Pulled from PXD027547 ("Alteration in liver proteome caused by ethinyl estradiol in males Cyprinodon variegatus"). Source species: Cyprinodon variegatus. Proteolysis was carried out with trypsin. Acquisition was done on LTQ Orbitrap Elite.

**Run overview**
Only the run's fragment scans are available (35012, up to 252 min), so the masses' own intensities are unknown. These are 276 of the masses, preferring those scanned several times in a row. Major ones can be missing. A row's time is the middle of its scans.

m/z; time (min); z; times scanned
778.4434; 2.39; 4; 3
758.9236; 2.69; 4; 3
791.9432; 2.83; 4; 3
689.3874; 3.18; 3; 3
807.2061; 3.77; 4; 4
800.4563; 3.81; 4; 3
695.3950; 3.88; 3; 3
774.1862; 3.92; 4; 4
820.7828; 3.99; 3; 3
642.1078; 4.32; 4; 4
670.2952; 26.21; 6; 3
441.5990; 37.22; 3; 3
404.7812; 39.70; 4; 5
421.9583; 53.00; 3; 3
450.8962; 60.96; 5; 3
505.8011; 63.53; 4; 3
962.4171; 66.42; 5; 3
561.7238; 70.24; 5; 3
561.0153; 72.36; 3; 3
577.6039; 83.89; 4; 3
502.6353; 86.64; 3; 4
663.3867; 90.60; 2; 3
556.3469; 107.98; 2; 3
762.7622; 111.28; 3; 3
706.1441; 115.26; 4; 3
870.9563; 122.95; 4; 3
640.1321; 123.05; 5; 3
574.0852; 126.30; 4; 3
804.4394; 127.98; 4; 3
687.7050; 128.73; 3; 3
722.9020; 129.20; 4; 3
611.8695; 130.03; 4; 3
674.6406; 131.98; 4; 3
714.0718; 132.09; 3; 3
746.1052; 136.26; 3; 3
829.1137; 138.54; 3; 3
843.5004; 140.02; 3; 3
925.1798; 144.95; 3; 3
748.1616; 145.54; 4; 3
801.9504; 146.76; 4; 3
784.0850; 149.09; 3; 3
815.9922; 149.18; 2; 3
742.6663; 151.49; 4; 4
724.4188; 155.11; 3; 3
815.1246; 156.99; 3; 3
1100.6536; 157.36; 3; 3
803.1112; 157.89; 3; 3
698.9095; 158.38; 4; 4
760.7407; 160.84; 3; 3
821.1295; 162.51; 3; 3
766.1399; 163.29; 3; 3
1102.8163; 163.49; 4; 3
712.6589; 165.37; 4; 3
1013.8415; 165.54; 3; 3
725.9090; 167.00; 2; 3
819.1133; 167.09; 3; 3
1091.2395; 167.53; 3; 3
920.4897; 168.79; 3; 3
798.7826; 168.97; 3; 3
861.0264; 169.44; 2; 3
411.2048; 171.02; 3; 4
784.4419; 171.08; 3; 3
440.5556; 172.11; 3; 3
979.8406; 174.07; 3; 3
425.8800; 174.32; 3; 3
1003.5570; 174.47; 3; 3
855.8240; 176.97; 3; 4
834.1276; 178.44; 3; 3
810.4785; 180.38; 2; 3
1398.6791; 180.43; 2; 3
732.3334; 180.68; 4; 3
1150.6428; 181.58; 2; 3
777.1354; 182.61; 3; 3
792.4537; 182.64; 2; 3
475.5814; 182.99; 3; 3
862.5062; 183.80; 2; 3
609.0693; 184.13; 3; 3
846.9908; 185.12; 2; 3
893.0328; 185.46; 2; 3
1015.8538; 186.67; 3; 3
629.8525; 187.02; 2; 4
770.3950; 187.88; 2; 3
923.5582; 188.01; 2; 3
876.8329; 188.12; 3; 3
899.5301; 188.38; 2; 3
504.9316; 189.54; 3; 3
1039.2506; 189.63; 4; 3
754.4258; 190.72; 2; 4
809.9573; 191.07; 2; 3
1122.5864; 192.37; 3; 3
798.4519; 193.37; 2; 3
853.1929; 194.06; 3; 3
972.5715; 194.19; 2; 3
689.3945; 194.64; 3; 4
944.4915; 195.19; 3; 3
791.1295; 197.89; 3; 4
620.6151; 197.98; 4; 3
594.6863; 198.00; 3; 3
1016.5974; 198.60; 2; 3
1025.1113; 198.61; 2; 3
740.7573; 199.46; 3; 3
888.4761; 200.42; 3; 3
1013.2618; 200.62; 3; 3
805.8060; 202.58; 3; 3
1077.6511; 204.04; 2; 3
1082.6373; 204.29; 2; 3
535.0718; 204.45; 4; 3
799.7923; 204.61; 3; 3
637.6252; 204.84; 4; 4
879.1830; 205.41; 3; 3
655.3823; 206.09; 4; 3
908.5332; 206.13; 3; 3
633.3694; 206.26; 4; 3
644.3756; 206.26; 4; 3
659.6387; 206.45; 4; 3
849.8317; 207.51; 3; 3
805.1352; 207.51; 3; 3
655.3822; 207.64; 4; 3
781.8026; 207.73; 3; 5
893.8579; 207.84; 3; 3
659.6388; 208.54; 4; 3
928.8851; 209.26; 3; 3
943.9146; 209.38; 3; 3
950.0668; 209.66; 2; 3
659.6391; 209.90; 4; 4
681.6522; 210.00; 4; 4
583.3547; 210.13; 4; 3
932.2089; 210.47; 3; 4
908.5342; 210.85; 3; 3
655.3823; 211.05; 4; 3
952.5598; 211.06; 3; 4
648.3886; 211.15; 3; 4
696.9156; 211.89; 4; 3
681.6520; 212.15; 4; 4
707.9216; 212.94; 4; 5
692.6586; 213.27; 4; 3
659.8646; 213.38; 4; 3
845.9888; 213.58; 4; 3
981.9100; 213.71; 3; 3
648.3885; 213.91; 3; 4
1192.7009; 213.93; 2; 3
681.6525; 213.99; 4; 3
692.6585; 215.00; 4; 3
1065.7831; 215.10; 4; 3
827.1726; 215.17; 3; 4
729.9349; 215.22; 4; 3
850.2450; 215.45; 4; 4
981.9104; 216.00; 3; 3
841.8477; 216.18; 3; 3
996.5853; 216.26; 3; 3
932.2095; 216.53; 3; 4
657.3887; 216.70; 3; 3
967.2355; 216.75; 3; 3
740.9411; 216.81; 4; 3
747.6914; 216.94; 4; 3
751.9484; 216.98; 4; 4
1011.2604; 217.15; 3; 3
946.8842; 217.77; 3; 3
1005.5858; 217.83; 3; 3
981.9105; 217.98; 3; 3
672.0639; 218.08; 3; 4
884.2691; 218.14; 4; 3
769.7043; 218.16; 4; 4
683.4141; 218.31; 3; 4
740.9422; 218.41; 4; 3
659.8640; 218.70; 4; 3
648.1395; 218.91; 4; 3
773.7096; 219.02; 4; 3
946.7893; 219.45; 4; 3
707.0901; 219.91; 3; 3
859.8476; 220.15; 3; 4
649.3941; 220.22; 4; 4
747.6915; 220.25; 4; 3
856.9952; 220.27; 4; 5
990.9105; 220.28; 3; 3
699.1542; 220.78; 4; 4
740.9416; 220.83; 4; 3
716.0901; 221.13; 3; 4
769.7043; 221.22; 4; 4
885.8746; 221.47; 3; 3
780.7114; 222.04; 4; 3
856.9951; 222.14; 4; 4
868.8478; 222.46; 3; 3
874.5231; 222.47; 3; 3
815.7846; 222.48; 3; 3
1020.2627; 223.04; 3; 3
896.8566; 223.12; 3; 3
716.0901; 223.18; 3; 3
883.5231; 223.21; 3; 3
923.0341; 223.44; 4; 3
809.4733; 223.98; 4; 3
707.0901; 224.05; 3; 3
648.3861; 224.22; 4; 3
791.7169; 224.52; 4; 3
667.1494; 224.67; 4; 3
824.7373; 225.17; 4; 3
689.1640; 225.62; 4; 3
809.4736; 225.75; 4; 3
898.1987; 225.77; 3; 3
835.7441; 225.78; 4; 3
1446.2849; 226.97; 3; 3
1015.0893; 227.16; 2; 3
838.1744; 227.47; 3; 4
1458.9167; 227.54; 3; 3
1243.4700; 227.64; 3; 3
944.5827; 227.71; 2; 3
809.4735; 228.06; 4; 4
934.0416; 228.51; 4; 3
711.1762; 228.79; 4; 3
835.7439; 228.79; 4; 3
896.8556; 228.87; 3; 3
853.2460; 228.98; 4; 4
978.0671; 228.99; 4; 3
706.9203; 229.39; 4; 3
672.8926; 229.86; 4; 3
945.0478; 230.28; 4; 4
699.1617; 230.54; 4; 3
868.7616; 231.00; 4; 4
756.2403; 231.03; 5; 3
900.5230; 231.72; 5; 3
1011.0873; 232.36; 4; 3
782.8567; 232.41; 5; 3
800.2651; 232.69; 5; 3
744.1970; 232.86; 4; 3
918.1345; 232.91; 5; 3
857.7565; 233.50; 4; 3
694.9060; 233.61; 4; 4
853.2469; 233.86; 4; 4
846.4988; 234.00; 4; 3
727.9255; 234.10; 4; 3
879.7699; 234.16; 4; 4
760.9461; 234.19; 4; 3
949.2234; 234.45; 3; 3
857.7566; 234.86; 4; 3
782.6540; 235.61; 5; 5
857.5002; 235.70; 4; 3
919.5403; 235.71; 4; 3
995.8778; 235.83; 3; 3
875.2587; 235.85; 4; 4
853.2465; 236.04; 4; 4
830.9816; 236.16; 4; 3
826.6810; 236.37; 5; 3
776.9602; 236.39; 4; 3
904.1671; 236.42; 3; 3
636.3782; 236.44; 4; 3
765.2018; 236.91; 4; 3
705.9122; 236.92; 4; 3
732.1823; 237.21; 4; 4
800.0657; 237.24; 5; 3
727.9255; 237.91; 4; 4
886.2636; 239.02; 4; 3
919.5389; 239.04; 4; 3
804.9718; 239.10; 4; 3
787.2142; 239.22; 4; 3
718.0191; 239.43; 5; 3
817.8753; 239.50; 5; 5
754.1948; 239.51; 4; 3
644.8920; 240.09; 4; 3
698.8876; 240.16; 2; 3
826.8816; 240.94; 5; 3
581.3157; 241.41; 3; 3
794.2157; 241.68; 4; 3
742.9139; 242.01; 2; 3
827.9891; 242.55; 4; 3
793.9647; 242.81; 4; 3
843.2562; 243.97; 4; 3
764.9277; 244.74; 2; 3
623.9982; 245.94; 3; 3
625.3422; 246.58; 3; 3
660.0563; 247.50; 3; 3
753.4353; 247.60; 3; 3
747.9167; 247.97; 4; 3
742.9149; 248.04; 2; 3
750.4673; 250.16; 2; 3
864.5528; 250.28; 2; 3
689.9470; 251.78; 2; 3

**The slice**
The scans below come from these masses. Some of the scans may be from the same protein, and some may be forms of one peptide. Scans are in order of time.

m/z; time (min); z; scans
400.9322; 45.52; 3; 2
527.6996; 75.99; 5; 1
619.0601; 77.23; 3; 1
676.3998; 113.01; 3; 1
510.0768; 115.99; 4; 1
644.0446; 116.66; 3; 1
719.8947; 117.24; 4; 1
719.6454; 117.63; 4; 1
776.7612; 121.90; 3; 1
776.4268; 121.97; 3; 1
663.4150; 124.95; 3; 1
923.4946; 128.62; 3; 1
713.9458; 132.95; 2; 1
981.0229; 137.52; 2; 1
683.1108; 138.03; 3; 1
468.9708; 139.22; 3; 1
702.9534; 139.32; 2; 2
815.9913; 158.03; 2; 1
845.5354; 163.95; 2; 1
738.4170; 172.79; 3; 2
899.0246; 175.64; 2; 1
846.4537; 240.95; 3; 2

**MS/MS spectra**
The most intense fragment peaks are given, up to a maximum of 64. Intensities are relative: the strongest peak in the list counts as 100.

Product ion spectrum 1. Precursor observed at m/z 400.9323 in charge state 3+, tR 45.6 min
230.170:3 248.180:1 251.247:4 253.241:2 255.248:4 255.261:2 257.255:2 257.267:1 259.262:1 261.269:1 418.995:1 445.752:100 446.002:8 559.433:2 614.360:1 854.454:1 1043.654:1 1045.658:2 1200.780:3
Proposed peptide: (+229.16)-K(+229.16)PLAGTR, low
From: Four and a half LIM domains protein 1 (A0A3Q2CPN4), if the peptide is right
Ion assignments:
y6	614.360
a1	559.433
parent	1200.780
tag ion	230.170

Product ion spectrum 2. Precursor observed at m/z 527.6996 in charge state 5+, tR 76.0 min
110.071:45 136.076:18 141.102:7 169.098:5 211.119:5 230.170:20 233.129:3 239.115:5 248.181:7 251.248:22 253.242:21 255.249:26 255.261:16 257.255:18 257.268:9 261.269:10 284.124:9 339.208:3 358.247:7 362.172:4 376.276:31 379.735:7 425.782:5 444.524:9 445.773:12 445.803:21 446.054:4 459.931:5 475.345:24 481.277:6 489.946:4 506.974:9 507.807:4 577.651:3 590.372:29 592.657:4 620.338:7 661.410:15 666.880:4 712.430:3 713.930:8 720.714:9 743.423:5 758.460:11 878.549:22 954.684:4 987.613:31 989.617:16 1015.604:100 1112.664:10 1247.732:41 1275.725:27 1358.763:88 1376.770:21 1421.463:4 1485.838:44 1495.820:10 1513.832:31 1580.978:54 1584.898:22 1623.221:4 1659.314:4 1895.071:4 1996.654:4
Proposed peptide: (+229.16)-K(+229.16)GAYHPYTHVYTPADVK(+229.16), very high
From: Beta-hexosaminidase (A0A3Q2CRX3)
Ion assignments:
y1	376.276
y2	475.345
y3	590.372
y4	661.410
y5	758.460
y5 2+	379.735
b3 2+	358.247
b4	878.549
b5	1015.604
b5 3+	339.208
b6	1112.664
b7	1275.725
b8	1376.770
b9	1513.832
b11 3+	592.657
b15 3+	720.714
b8-H2O	1358.763
b9-H2O	1495.820
a5	987.613
a7	1247.732
a9	1485.838
int. PA-CO	141.102
int. PA	169.098
int. TH-CO	211.119
int. TH	239.115
int. PAD	284.124
int. PYT	362.172
H immonium	110.071
Y immonium	136.076
tag ion	230.170

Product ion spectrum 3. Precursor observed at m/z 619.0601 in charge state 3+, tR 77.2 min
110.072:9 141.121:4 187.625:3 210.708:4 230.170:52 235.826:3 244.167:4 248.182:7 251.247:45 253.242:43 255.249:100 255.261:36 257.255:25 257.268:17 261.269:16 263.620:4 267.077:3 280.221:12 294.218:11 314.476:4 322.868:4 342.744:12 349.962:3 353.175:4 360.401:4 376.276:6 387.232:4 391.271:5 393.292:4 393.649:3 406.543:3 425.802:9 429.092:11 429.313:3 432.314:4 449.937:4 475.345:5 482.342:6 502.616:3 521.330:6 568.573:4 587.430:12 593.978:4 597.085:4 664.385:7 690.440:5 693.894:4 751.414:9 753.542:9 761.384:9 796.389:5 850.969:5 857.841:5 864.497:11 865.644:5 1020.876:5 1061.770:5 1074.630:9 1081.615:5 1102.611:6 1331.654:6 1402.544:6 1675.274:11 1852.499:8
Proposed peptide: (+229.16)-K(+229.16)PPPIISSSNK(+229.16), high
From: Metalloendopeptidase (A0A3Q2FRG9)
Ion assignments:
y1	376.276
y4	664.385
y5	751.414
y6	864.497
y8	1074.630
b1	587.430
b1 2+	294.218
b2 2+	342.744
b3 2+	391.271
a3	753.542
tag ion	230.170

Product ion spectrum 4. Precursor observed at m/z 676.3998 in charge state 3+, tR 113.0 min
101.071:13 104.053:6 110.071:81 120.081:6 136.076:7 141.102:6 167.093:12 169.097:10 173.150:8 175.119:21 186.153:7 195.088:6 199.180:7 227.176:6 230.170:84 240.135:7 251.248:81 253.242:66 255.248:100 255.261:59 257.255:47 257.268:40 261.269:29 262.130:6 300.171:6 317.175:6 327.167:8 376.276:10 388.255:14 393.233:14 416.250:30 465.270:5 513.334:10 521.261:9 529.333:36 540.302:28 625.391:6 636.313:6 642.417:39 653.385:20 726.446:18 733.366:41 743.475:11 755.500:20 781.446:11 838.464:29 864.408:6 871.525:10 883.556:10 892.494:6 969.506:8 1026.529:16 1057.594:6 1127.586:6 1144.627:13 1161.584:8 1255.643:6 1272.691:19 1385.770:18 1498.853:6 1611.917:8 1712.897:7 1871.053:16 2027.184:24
Proposed peptide: (+229.16)-WLLLQSGEQPNK(+229.16)R, very high
From: NADH dehydrogenase [ubiquinone] iron-sulfur protein 5 (A0A3Q2DDH7)
Ion assignments:
y1	175.119
y4	743.475
y5	871.525
y7	1057.594
y8	1144.627
y9	1272.691
y10	1385.770
y11	1498.853
b1	416.250
b2	529.333
b3	642.417
b4	755.500
b5	883.556
y4-NH3	726.446
a1	388.255
parent	2027.184
Q immonium	101.071
tag ion	230.170
Probably co-isolated: (+229.16)-YFIQGMGHMPAASMTR, 3+, precursor 676.33. Ions: b2 540.302, y6 636.313, b3 653.385, y7 733.366, b4 781.446, b5 838.464, y8 864.408, b6 969.506, b7 1026.529

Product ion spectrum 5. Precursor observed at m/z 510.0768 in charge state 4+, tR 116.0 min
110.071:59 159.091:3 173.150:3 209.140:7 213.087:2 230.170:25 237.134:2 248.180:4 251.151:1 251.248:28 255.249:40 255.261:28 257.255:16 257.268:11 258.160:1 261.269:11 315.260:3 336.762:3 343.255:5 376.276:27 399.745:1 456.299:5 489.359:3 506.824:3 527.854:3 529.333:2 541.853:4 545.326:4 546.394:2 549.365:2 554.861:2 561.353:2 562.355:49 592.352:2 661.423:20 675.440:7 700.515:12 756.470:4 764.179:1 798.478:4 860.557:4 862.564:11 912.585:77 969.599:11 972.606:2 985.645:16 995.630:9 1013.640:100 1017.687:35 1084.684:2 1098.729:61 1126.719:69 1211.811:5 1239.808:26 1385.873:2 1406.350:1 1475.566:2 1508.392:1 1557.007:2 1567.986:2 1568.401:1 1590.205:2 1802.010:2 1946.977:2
Proposed peptide: (+229.16)-LK(+229.16)PDTIIHVWK(+229.16), very high
From: Beta-hexosaminidase (A0A3Q2CRX3)
Ion assignments:
y1	376.276
y2	562.355
y3	661.423
y4	798.478
y4 2+	399.745
b1	343.255
b2	700.515
b4	912.585
b5	1013.640
b6	1126.719
b7	1239.808
y2-NH3	545.326
b5-H2O	995.630
b6-H2O 2+	554.861
a1	315.260
a5	985.645
a6	1098.729
a7	1211.811
int. HV-CO	209.140
int. PD	213.087
int. HV	237.134
int. IH	251.151
H immonium	110.071
W immonium	159.091
tag ion	230.170

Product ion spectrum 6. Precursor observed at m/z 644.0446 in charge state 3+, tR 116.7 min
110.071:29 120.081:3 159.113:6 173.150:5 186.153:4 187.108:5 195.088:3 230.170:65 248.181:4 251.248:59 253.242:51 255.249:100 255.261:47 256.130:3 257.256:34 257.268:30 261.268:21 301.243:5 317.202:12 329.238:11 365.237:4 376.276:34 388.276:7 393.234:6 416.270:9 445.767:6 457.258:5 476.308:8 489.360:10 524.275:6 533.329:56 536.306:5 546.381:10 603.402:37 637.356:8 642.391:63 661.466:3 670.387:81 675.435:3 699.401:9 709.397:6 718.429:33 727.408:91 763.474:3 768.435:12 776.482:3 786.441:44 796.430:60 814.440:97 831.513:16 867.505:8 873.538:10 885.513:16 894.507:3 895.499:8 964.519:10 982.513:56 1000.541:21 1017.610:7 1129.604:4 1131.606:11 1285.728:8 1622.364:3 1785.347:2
Proposed peptide: (+229.16)-VFGHGSVSVLDGGLK(+229.16), very high
From: Sulfurtransferase (A0A3Q2FFJ3)
Ion assignments:
y1	376.276
y2	489.360
y3	546.381
y4	603.402
y5	718.429
y6	831.513
y8	1017.610
y12 2+	699.401
b1	329.238
b2	476.308
b3	533.329
b4	670.387
b5	727.408
b6	814.440
b7 2+	457.258
b8	1000.541
b5-H2O	709.397
b6-H2O	796.430
b7-H2O	895.499
a1	301.243
a4	642.391
a6	786.441
int. SV-CO	159.113
int. SV	187.108
int. GH	195.088
H immonium	110.071
F immonium	120.081
tag ion	230.170

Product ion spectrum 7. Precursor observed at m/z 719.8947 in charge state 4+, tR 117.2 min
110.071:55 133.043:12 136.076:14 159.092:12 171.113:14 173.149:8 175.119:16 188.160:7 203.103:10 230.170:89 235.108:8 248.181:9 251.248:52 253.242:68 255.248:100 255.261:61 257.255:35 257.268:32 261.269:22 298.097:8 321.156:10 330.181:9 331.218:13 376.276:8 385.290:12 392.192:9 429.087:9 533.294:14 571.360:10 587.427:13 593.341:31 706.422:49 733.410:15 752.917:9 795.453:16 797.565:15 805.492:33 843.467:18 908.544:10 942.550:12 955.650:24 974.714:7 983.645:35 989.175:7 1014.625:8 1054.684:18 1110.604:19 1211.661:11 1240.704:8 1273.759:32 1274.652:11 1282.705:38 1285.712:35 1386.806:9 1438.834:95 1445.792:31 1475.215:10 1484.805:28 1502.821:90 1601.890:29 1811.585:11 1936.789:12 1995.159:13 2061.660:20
Proposed peptide: (+229.16)-K(+229.16)PLWASC(+57.02)GSGVTAC(+57.02)HVILAAYR isolated at M+1, very high
From: Sulfurtransferase (A0A3Q2FFJ3)
Ion assignments:
y1	175.119
y5	593.341
y6	706.422
y7	805.492
y8	942.550
y11	1274.652
b1	587.427
b3	797.565
b4	983.645
b5	1054.684
b6 2+	571.360
b9	1445.792
b10	1502.821
b11	1601.890
y2-NH3	321.156
y3-NH3	392.192
b10-H2O	1484.805
b12-NH3 2+	843.467
a4	955.650
H immonium	110.071
C(cam) immonium	133.043
Y immonium	136.076
W immonium	159.092
tag ion	230.170

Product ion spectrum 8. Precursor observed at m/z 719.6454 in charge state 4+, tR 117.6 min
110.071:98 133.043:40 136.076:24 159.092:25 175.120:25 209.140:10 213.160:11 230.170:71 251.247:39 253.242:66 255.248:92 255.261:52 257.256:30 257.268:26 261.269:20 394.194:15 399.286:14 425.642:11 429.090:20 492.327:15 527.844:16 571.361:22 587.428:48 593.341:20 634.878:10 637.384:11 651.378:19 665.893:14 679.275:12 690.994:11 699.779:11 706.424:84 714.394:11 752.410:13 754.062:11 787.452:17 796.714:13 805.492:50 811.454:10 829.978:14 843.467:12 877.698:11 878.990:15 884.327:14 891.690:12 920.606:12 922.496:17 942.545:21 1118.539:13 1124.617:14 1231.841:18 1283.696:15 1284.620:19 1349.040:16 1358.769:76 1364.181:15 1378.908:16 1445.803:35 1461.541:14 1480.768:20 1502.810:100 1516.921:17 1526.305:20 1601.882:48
Proposed peptide: (+229.16)-K(+229.16)PLWASC(+57.02)GSGVTAC(+57.02)HVILAAYR, very high
From: Sulfurtransferase (A0A3Q2FFJ3)
Ion assignments:
y1	175.120
y5	593.341
y6	706.424
y7	805.492
y8	942.545
b1	587.428
b3 2+	399.286
b4 2+	492.327
b5 2+	527.844
b6 2+	571.361
b7 2+	651.378
b8	1358.769
b9	1445.803
b10	1502.810
b11	1601.882
b9-H2O 2+	714.394
b12-NH3 2+	843.467
b13-NH3 2+	878.990
int. VI	213.160
H immonium	110.071
C(cam) immonium	133.043
Y immonium	136.076
W immonium	159.092
tag ion	230.170

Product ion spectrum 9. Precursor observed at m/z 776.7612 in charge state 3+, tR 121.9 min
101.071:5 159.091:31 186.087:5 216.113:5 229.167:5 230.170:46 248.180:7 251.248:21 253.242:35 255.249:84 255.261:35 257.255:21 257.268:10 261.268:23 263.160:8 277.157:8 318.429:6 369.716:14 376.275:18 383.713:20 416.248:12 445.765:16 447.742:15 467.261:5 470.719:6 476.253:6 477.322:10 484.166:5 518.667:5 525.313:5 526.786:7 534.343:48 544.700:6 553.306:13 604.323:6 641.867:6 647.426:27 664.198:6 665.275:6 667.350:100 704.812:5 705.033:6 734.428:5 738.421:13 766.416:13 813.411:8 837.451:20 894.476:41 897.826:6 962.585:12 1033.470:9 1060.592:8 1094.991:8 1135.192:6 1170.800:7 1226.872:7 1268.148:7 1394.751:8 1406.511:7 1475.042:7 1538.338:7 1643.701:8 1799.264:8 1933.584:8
Proposed peptide: (+229.16)-WHNVAGWTGQGGSLLGTK(+229.16) isolated at M+1, very high
From: ATP-dependent 6-phosphofructokinase (A0A3Q2GNP6)
Ion assignments:
y1	376.275
y2	477.322
y3	534.343
y4	647.426
b1	416.248
b2	553.306
b2 2+	277.157
b3	667.350
b4	766.416
b4 2+	383.713
b5	837.451
b6	894.476
b6 2+	447.742
a2	525.313
a4	738.421
int. GQ	186.087
Q immonium	101.071
W immonium	159.091
tag ion	230.170

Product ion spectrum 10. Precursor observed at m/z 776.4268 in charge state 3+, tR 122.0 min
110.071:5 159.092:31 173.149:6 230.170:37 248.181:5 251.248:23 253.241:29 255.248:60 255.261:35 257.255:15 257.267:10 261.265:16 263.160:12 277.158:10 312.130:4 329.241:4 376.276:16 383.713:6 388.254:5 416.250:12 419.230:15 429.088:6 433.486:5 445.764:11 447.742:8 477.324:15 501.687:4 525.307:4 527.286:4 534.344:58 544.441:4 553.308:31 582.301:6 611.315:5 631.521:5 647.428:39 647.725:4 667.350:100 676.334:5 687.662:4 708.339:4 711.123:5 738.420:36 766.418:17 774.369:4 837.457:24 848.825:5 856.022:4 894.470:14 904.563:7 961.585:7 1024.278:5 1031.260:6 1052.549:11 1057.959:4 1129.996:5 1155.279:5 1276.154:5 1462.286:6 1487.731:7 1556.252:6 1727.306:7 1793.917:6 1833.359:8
Proposed peptide: (+229.16)-WHNVAGWTGQGGSLLGTK(+229.16), very high
From: ATP-dependent 6-phosphofructokinase (A0A3Q2GNP6)
Ion assignments:
y1	376.276
y2	477.324
y3	534.344
y4	647.428
y7	904.563
y8	961.585
b1	416.250
b2	553.308
b2 2+	277.158
b3	667.350
b4	766.418
b4 2+	383.713
b5	837.457
b5 2+	419.230
b6	894.470
b6 2+	447.742
b15	1793.917
b8-H2O 2+	582.301
a1	388.254
a2	525.307
a4	738.420
H immonium	110.071
W immonium	159.092
tag ion	230.170

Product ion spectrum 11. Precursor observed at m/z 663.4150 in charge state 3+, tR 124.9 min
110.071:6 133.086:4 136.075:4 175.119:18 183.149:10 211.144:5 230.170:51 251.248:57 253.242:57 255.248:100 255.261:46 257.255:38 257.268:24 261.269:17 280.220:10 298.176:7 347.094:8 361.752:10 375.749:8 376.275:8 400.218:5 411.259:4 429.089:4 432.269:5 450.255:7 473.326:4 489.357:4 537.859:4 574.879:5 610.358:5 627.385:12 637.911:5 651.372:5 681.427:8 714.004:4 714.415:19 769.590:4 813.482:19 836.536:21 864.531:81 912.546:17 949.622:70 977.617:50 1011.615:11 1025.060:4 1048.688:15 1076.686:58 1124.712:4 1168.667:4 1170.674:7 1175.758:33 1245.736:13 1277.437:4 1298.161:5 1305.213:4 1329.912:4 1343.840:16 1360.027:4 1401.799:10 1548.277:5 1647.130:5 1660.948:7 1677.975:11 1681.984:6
Proposed peptide: (+229.16)-K(+229.16)YNLVVVSPILER, very high
From: Beta-ureidopropionase (A0A3Q2FY25)
Ion assignments:
y1	175.119
y5	627.385
y6	714.415
y7	813.482
y8	912.546
y9	1011.615
y10	1124.712
y12	1401.799
b2 2+	375.749
b3	864.531
b4	977.617
b5	1076.686
b6	1175.758
b7 2+	637.911
b8 2+	681.427
y3-NH3	400.218
y5-NH3	610.358
b8-H2O	1343.840
a3	836.536
a4	949.622
a5	1048.688
int. SPI	298.176
int. SPIL	411.259
Y immonium	136.075
tag ion	230.170

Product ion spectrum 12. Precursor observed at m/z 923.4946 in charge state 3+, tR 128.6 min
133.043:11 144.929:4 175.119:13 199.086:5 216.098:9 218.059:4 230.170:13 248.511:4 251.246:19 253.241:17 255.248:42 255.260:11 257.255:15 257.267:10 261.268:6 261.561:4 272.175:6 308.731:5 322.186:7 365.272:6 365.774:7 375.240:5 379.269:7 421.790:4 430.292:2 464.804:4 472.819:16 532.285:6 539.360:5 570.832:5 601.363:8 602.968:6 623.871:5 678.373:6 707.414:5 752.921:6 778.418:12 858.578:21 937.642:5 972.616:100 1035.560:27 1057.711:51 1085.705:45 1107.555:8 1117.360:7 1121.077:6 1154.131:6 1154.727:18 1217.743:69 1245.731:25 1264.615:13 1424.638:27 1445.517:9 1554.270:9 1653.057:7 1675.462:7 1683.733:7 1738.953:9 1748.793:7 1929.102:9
Proposed peptide: (+229.16)-K(+229.16)GITNLC(+57.02)VC(+57.02)GGDGSLTGANIFR, very high
From: ATP-dependent 6-phosphofructokinase (A0A3Q2GNP6)
Ion assignments:
y1	175.119
y2	322.186
y7	778.418
y10	1035.560
y13	1264.615
y14	1424.638
y16	1683.733
b3 2+	379.269
b4	858.578
b5	972.616
b6	1085.705
b7	1245.731
b9 2+	752.921
y4-NH3	532.285
a6	1057.711
a7	1217.743
C(cam) immonium	133.043
tag ion	230.170

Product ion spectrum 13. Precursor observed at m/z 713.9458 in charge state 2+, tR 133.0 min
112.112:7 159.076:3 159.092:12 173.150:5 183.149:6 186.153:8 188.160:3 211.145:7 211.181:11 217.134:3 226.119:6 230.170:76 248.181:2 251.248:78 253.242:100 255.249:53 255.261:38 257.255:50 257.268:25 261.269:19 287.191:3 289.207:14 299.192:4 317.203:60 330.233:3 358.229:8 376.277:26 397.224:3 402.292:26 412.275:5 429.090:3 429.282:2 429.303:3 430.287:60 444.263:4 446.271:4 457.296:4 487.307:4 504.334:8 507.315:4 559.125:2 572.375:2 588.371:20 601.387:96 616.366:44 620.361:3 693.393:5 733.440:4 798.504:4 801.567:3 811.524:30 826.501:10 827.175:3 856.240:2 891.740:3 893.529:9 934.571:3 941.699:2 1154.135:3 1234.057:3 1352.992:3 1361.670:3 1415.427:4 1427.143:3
Proposed peptide: (+229.16)-SLWPLPQK(+229.16), very high
From: Beta-hexosaminidase (A0A3Q2CRX3)
Ion assignments:
y1	376.277
y2	504.334
y3	601.387
y5	811.524
b1	317.203
b2	430.287
b3	616.366
b5	826.501
y2-NH3	487.307
b2-H2O	412.275
a1	289.207
a2	402.292
a3	588.371
a5	798.504
int. PL-CO	183.149
int. PL	211.145
int. PQ	226.119
int. LWP	397.224
W immonium	159.092
tag ion	230.170

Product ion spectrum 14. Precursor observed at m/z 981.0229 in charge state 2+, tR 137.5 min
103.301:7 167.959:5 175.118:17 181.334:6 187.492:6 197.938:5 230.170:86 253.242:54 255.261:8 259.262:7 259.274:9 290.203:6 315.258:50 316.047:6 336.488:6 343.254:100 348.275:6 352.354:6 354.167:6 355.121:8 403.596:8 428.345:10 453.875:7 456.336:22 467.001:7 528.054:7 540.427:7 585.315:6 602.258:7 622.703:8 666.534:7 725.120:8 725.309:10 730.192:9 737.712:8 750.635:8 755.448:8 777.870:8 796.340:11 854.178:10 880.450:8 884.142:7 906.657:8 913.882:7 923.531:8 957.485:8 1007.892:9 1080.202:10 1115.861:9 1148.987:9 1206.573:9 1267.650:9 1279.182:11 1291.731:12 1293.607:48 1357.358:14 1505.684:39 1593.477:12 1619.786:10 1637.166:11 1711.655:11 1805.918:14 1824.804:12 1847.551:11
Proposed peptide: (+229.16)-LIPDSPAEQALMYQR, high
From: Glutathione S-transferase rho (A0A3Q2E7S7)
Ion assignments:
y1	175.118
y10	1206.573
y11	1293.607
y13	1505.684
b1	343.254
b2	456.336
b5	755.448
b7	923.531
a1	315.258
a2	428.345
tag ion	230.170

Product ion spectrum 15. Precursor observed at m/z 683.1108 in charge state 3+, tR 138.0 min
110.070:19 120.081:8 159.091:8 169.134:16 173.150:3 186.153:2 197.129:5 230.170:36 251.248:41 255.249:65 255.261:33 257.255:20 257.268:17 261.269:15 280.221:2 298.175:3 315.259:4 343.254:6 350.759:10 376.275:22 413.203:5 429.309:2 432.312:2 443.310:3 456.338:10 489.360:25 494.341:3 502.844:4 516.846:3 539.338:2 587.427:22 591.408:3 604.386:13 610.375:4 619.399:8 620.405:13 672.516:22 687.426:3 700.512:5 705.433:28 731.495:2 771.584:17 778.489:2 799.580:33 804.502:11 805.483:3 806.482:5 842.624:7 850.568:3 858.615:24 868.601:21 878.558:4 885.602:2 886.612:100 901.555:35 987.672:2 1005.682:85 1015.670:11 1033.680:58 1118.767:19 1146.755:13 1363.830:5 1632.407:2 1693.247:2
Proposed peptide: (+229.16)-K(+229.16)IVSFIPVTDLK(+229.16), very high
From: ATP-dependent 6-phosphofructokinase (A0A3Q2GNP6)
Ion assignments:
y1	376.275
y2	489.360
y3	604.386
y4	705.433
y5	804.502
y6	901.555
b1	587.427
b2	700.512
b2 2+	350.759
b3	799.580
b4	886.612
b5	1033.680
b6	1146.755
y4-H2O	687.426
b4-H2O	868.601
b5-H2O	1015.670
a2	672.516
a3	771.584
a4	858.615
a5	1005.682
a6	1118.767
int. PV-CO	169.134
int. PV	197.129
int. PVT	298.175
int. PVTD	413.203
F immonium	120.081
tag ion	230.170

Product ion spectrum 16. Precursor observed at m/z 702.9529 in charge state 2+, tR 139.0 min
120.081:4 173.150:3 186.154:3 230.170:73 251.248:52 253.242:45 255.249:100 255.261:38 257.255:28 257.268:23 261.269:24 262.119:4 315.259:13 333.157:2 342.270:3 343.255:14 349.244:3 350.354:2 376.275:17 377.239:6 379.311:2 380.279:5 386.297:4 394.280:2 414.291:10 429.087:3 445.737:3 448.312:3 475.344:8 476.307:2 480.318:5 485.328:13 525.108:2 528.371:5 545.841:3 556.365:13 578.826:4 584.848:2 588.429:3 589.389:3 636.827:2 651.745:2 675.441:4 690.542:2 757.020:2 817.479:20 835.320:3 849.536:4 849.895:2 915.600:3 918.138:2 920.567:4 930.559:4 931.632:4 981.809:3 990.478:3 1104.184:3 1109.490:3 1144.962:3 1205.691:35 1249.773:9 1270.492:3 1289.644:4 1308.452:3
Proposed peptide: (+229.16)-IAAAFNLVK(+229.16), very high
From: ATP-dependent 6-phosphofructokinase (A0A3Q2GNP6)
Ion assignments:
y1	376.275
y2	475.344
y3	588.429
y5	849.536
b1	343.255
b2	414.291
b3	485.328
b4	556.365
b6	817.479
b7	930.559
a1	315.259
a2	386.297
a4	528.371
F immonium	120.081
tag ion	230.170

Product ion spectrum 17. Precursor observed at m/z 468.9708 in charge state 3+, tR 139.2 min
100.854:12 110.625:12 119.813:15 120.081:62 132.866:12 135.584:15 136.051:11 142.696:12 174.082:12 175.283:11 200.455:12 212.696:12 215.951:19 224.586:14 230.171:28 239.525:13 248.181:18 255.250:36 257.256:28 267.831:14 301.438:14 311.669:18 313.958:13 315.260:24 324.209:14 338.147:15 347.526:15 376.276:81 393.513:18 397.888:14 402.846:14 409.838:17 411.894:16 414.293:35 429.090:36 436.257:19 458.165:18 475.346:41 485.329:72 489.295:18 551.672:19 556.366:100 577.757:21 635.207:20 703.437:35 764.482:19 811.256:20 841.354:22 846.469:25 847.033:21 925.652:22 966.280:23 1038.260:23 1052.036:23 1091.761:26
Same neutral mass as scan 16, in a different charge state and at about the same time. The peaks in common include that scan's b2, b3, b4, y1 and y2.
Proposed peptide: (+229.16)-IAAAFNLVK(+229.16), very high
From: ATP-dependent 6-phosphofructokinase (A0A3Q2GNP6)
Ion assignments:
y1	376.276
y2	475.346
b2	414.293
b3	485.329
b4	556.366
b5	703.437
a1	315.260
F immonium	120.081
tag ion	230.171

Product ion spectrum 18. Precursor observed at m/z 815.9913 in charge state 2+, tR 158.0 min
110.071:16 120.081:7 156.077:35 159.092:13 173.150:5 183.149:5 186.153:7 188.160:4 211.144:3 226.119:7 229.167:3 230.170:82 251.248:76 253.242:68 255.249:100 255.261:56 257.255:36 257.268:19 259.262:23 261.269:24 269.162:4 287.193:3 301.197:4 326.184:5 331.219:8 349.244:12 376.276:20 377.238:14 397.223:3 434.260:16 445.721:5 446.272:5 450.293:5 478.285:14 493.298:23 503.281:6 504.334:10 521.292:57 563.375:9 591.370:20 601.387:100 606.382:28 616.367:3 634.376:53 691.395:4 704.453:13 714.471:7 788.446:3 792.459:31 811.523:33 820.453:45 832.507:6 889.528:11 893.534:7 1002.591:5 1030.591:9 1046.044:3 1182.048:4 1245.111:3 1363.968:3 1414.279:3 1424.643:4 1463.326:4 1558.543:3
Relative to scan 13, the neutral mass is about 204.09 Da heavier. The peaks in common include that scan's y1, y2, y3 and y5. Shifted by that mass: scan 13's b1 to 521.292 (b3 here), b2 to 634.376 (b4 here), b3 to 820.453 (b5 here), b5 to 1030.591 (b7 here).
Proposed peptide: (+229.16)-FGSLWPLPQK(+229.16), very high
From: Beta-hexosaminidase (A0A3Q2CRX3)
Ion assignments:
y1	376.276
y2	504.334
y3	601.387
y4	714.471
y5	811.523
b1	377.238
b2	434.260
b3	521.292
b4	634.376
b5	820.453
b7	1030.591
b3-H2O	503.281
b4-H2O	616.367
a1	349.244
a3	493.298
a4	606.382
a5	792.459
a7	1002.591
int. LWP	397.223
F immonium	120.081
W immonium	159.092
tag ion	230.170

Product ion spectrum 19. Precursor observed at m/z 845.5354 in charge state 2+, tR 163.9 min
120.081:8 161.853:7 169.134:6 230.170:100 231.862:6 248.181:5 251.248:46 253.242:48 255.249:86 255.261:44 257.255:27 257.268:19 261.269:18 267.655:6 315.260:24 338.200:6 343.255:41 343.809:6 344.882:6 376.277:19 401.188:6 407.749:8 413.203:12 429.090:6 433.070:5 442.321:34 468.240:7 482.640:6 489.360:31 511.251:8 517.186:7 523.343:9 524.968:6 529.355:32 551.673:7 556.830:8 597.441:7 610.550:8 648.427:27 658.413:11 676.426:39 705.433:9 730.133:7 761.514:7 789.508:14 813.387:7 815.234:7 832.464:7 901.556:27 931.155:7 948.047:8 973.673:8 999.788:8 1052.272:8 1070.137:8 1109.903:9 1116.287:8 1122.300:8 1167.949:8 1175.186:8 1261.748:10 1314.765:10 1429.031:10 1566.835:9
Against scan 15, the neutral mass is about 357.25 Da lighter. Shared peaks include that scan's y1, y2, y4 and y6. Moved by the same mass: that scan's b2 to 343.255 (b1 here), b3 to 442.321 (b2 here), b4 to 529.355 (b3 here), b5 to 676.426 (b4 here), b6 to 789.508 (b5 here).
Proposed peptide: (+229.16)-IVSFIPVTDLK(+229.16), very high
From: ATP-dependent 6-phosphofructokinase (A0A3Q2GNP6)
Ion assignments:
y1	376.277
y2	489.360
y4	705.433
y6	901.556
b1	343.255
b2	442.321
b3	529.355
b4	676.426
b5	789.508
b4-H2O	658.413
a1	315.260
a4	648.427
a5	761.514
int. PVTD	413.203
F immonium	120.081
tag ion	230.170

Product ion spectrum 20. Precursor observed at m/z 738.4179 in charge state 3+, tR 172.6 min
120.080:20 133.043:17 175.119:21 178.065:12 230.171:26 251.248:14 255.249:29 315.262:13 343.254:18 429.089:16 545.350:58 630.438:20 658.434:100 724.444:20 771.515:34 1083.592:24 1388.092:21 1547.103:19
Proposed peptide: (+229.16)-LTTLLAC(+57.02)QPFDLSHLVR, high
From: Proline dehydrogenase (A0A3Q2GC45)
Ion assignments:
y1	175.119
y6	724.444
y9	1083.592
b1	343.254
b3	545.350
b4	658.434
b5	771.515
a1	315.262
a4	630.438
F immonium	120.080
C(cam) immonium	133.043
tag ion	230.171

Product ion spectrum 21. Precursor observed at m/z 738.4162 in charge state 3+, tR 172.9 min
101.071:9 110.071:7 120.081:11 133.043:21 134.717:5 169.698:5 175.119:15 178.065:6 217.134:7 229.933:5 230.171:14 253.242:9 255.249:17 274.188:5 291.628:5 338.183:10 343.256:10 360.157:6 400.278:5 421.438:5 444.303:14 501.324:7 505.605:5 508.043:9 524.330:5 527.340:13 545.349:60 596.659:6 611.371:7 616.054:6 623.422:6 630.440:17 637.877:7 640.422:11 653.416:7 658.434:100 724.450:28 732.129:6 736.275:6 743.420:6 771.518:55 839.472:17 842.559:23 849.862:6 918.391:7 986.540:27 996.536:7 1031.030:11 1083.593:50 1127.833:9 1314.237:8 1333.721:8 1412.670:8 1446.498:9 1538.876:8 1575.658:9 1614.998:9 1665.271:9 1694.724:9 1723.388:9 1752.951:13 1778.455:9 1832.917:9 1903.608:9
The same precursor as scan 20 and at about the same time. Shared peaks include that scan's b1, b3, b4, b5, y1, y6 and y9.
Proposed peptide: (+229.16)-LTTLLAC(+57.02)QPFDLSHLVR, very high
From: Proline dehydrogenase (A0A3Q2GC45)
Ion assignments:
y1	175.119
y2	274.188
y4	524.330
y5	611.371
y6	724.450
y7	839.472
y8	986.540
y9	1083.593
b1	343.256
b2	444.303
b3	545.349
b4	658.434
b5	771.518
b6	842.559
b3-H2O	527.340
b4-H2O	640.422
a4	630.440
int. LSH	338.183
int. PFD	360.157
Q immonium	101.071
H immonium	110.071
F immonium	120.081
C(cam) immonium	133.043
tag ion	230.171

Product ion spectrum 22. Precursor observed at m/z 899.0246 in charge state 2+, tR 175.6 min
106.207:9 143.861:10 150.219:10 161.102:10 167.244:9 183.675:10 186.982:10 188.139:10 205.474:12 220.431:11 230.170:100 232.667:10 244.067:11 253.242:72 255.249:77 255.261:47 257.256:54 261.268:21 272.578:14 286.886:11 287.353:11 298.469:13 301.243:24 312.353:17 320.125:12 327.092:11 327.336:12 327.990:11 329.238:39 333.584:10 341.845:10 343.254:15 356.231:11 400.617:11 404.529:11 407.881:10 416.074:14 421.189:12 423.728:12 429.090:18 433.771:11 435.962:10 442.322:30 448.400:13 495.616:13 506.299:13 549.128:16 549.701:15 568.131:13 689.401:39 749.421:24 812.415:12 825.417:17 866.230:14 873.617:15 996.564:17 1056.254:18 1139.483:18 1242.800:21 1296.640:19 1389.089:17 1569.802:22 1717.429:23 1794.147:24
Proposed peptide: (+229.16)-VIFC(+57.02)VFLPTDK(+229.16), low
From: Mono-ADP ribosylhydrolase 1 (A0A3Q2CIA6), if the peptide is right
Ion assignments:
y4	689.401
b1	329.238
b2	442.322
b4	749.421
a1	301.243
tag ion	230.170

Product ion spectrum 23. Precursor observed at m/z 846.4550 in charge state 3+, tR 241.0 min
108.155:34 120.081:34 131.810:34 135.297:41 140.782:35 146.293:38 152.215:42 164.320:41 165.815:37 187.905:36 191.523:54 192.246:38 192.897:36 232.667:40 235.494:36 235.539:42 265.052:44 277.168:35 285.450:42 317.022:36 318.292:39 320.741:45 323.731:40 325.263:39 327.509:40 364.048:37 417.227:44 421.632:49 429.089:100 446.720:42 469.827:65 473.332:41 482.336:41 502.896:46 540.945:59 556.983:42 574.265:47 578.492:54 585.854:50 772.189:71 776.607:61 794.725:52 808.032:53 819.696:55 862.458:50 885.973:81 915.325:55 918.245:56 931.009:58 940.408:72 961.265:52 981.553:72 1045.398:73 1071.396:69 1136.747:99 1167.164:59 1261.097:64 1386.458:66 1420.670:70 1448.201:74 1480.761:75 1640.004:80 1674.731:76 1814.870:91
Proposed peptide: none found

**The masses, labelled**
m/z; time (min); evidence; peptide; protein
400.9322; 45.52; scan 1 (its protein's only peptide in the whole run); (+229.16)-K(+229.16)PLAGTR (uncertain); Four and a half LIM domains protein 1 (A0A3Q2CPN4), if the peptide is right (rests on one peptide)
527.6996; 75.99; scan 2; (+229.16)-K(+229.16)GAYHPYTHVYTPADVK(+229.16); Beta-hexosaminidase (A0A3Q2CRX3)
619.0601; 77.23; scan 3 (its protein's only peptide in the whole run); (+229.16)-K(+229.16)PPPIISSSNK(+229.16); Metalloendopeptidase (A0A3Q2FRG9) (rests on one peptide)
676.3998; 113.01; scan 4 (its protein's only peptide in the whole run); (+229.16)-WLLLQSGEQPNK(+229.16)R; NADH dehydrogenase [ubiquinone] iron-sulfur protein 5 (A0A3Q2DDH7) (rests on one peptide)
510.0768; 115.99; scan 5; (+229.16)-LK(+229.16)PDTIIHVWK(+229.16); Beta-hexosaminidase (A0A3Q2CRX3)
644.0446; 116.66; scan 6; (+229.16)-VFGHGSVSVLDGGLK(+229.16); Sulfurtransferase (A0A3Q2FFJ3)
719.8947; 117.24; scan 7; (+229.16)-K(+229.16)PLWASC(+57.02)GSGVTAC(+57.02)HVILAAYR isolated at M+1; Sulfurtransferase (A0A3Q2FFJ3)
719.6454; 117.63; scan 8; (+229.16)-K(+229.16)PLWASC(+57.02)GSGVTAC(+57.02)HVILAAYR; Sulfurtransferase (A0A3Q2FFJ3)
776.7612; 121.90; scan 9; (+229.16)-WHNVAGWTGQGGSLLGTK(+229.16) isolated at M+1; ATP-dependent 6-phosphofructokinase (A0A3Q2GNP6)
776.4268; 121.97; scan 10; (+229.16)-WHNVAGWTGQGGSLLGTK(+229.16); ATP-dependent 6-phosphofructokinase (A0A3Q2GNP6)
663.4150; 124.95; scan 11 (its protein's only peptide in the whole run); (+229.16)-K(+229.16)YNLVVVSPILER; Beta-ureidopropionase (A0A3Q2FY25) (rests on one peptide)
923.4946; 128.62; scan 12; (+229.16)-K(+229.16)GITNLC(+57.02)VC(+57.02)GGDGSLTGANIFR; ATP-dependent 6-phosphofructokinase (A0A3Q2GNP6)
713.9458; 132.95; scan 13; (+229.16)-SLWPLPQK(+229.16); Beta-hexosaminidase (A0A3Q2CRX3)
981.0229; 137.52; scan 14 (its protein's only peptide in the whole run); (+229.16)-LIPDSPAEQALMYQR; Glutathione S-transferase rho (A0A3Q2E7S7) (rests on one peptide)
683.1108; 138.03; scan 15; (+229.16)-K(+229.16)IVSFIPVTDLK(+229.16); ATP-dependent 6-phosphofructokinase (A0A3Q2GNP6)
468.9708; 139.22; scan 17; (+229.16)-IAAAFNLVK(+229.16); ATP-dependent 6-phosphofructokinase (A0A3Q2GNP6)
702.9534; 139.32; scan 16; (+229.16)-IAAAFNLVK(+229.16); ATP-dependent 6-phosphofructokinase (A0A3Q2GNP6)
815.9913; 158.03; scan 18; (+229.16)-FGSLWPLPQK(+229.16); Beta-hexosaminidase (A0A3Q2CRX3)
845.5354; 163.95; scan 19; (+229.16)-IVSFIPVTDLK(+229.16); ATP-dependent 6-phosphofructokinase (A0A3Q2GNP6)
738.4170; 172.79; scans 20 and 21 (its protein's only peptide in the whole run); (+229.16)-LTTLLAC(+57.02)QPFDLSHLVR; Proline dehydrogenase (A0A3Q2GC45) (rests on one peptide)
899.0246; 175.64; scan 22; (+229.16)-VIFC(+57.02)VFLPTDK(+229.16) (only a guess); Mono-ADP ribosylhydrolase 1 (A0A3Q2CIA6), if the peptide is right
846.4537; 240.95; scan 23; unknown; -

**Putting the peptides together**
- Scans 2, 5, 13 and 18: 4 peptides of Beta-hexosaminidase (A0A3Q2CRX3). These scans cover residues 38-47, 242-258 and 401-411 of its 546 residues.
- Scans 6, 7 and 8: 2 peptides of Sulfurtransferase (A0A3Q2FFJ3). These scans cover residues 117-131 and 240-261 of its 295 residues.
- Scans 9, 10, 12, 15, 16, 17 and 19: 5 peptides of ATP-dependent 6-phosphofructokinase (A0A3Q2GNP6). These scans cover residues 99-129, 452-469 and 715-726 of its 780 residues.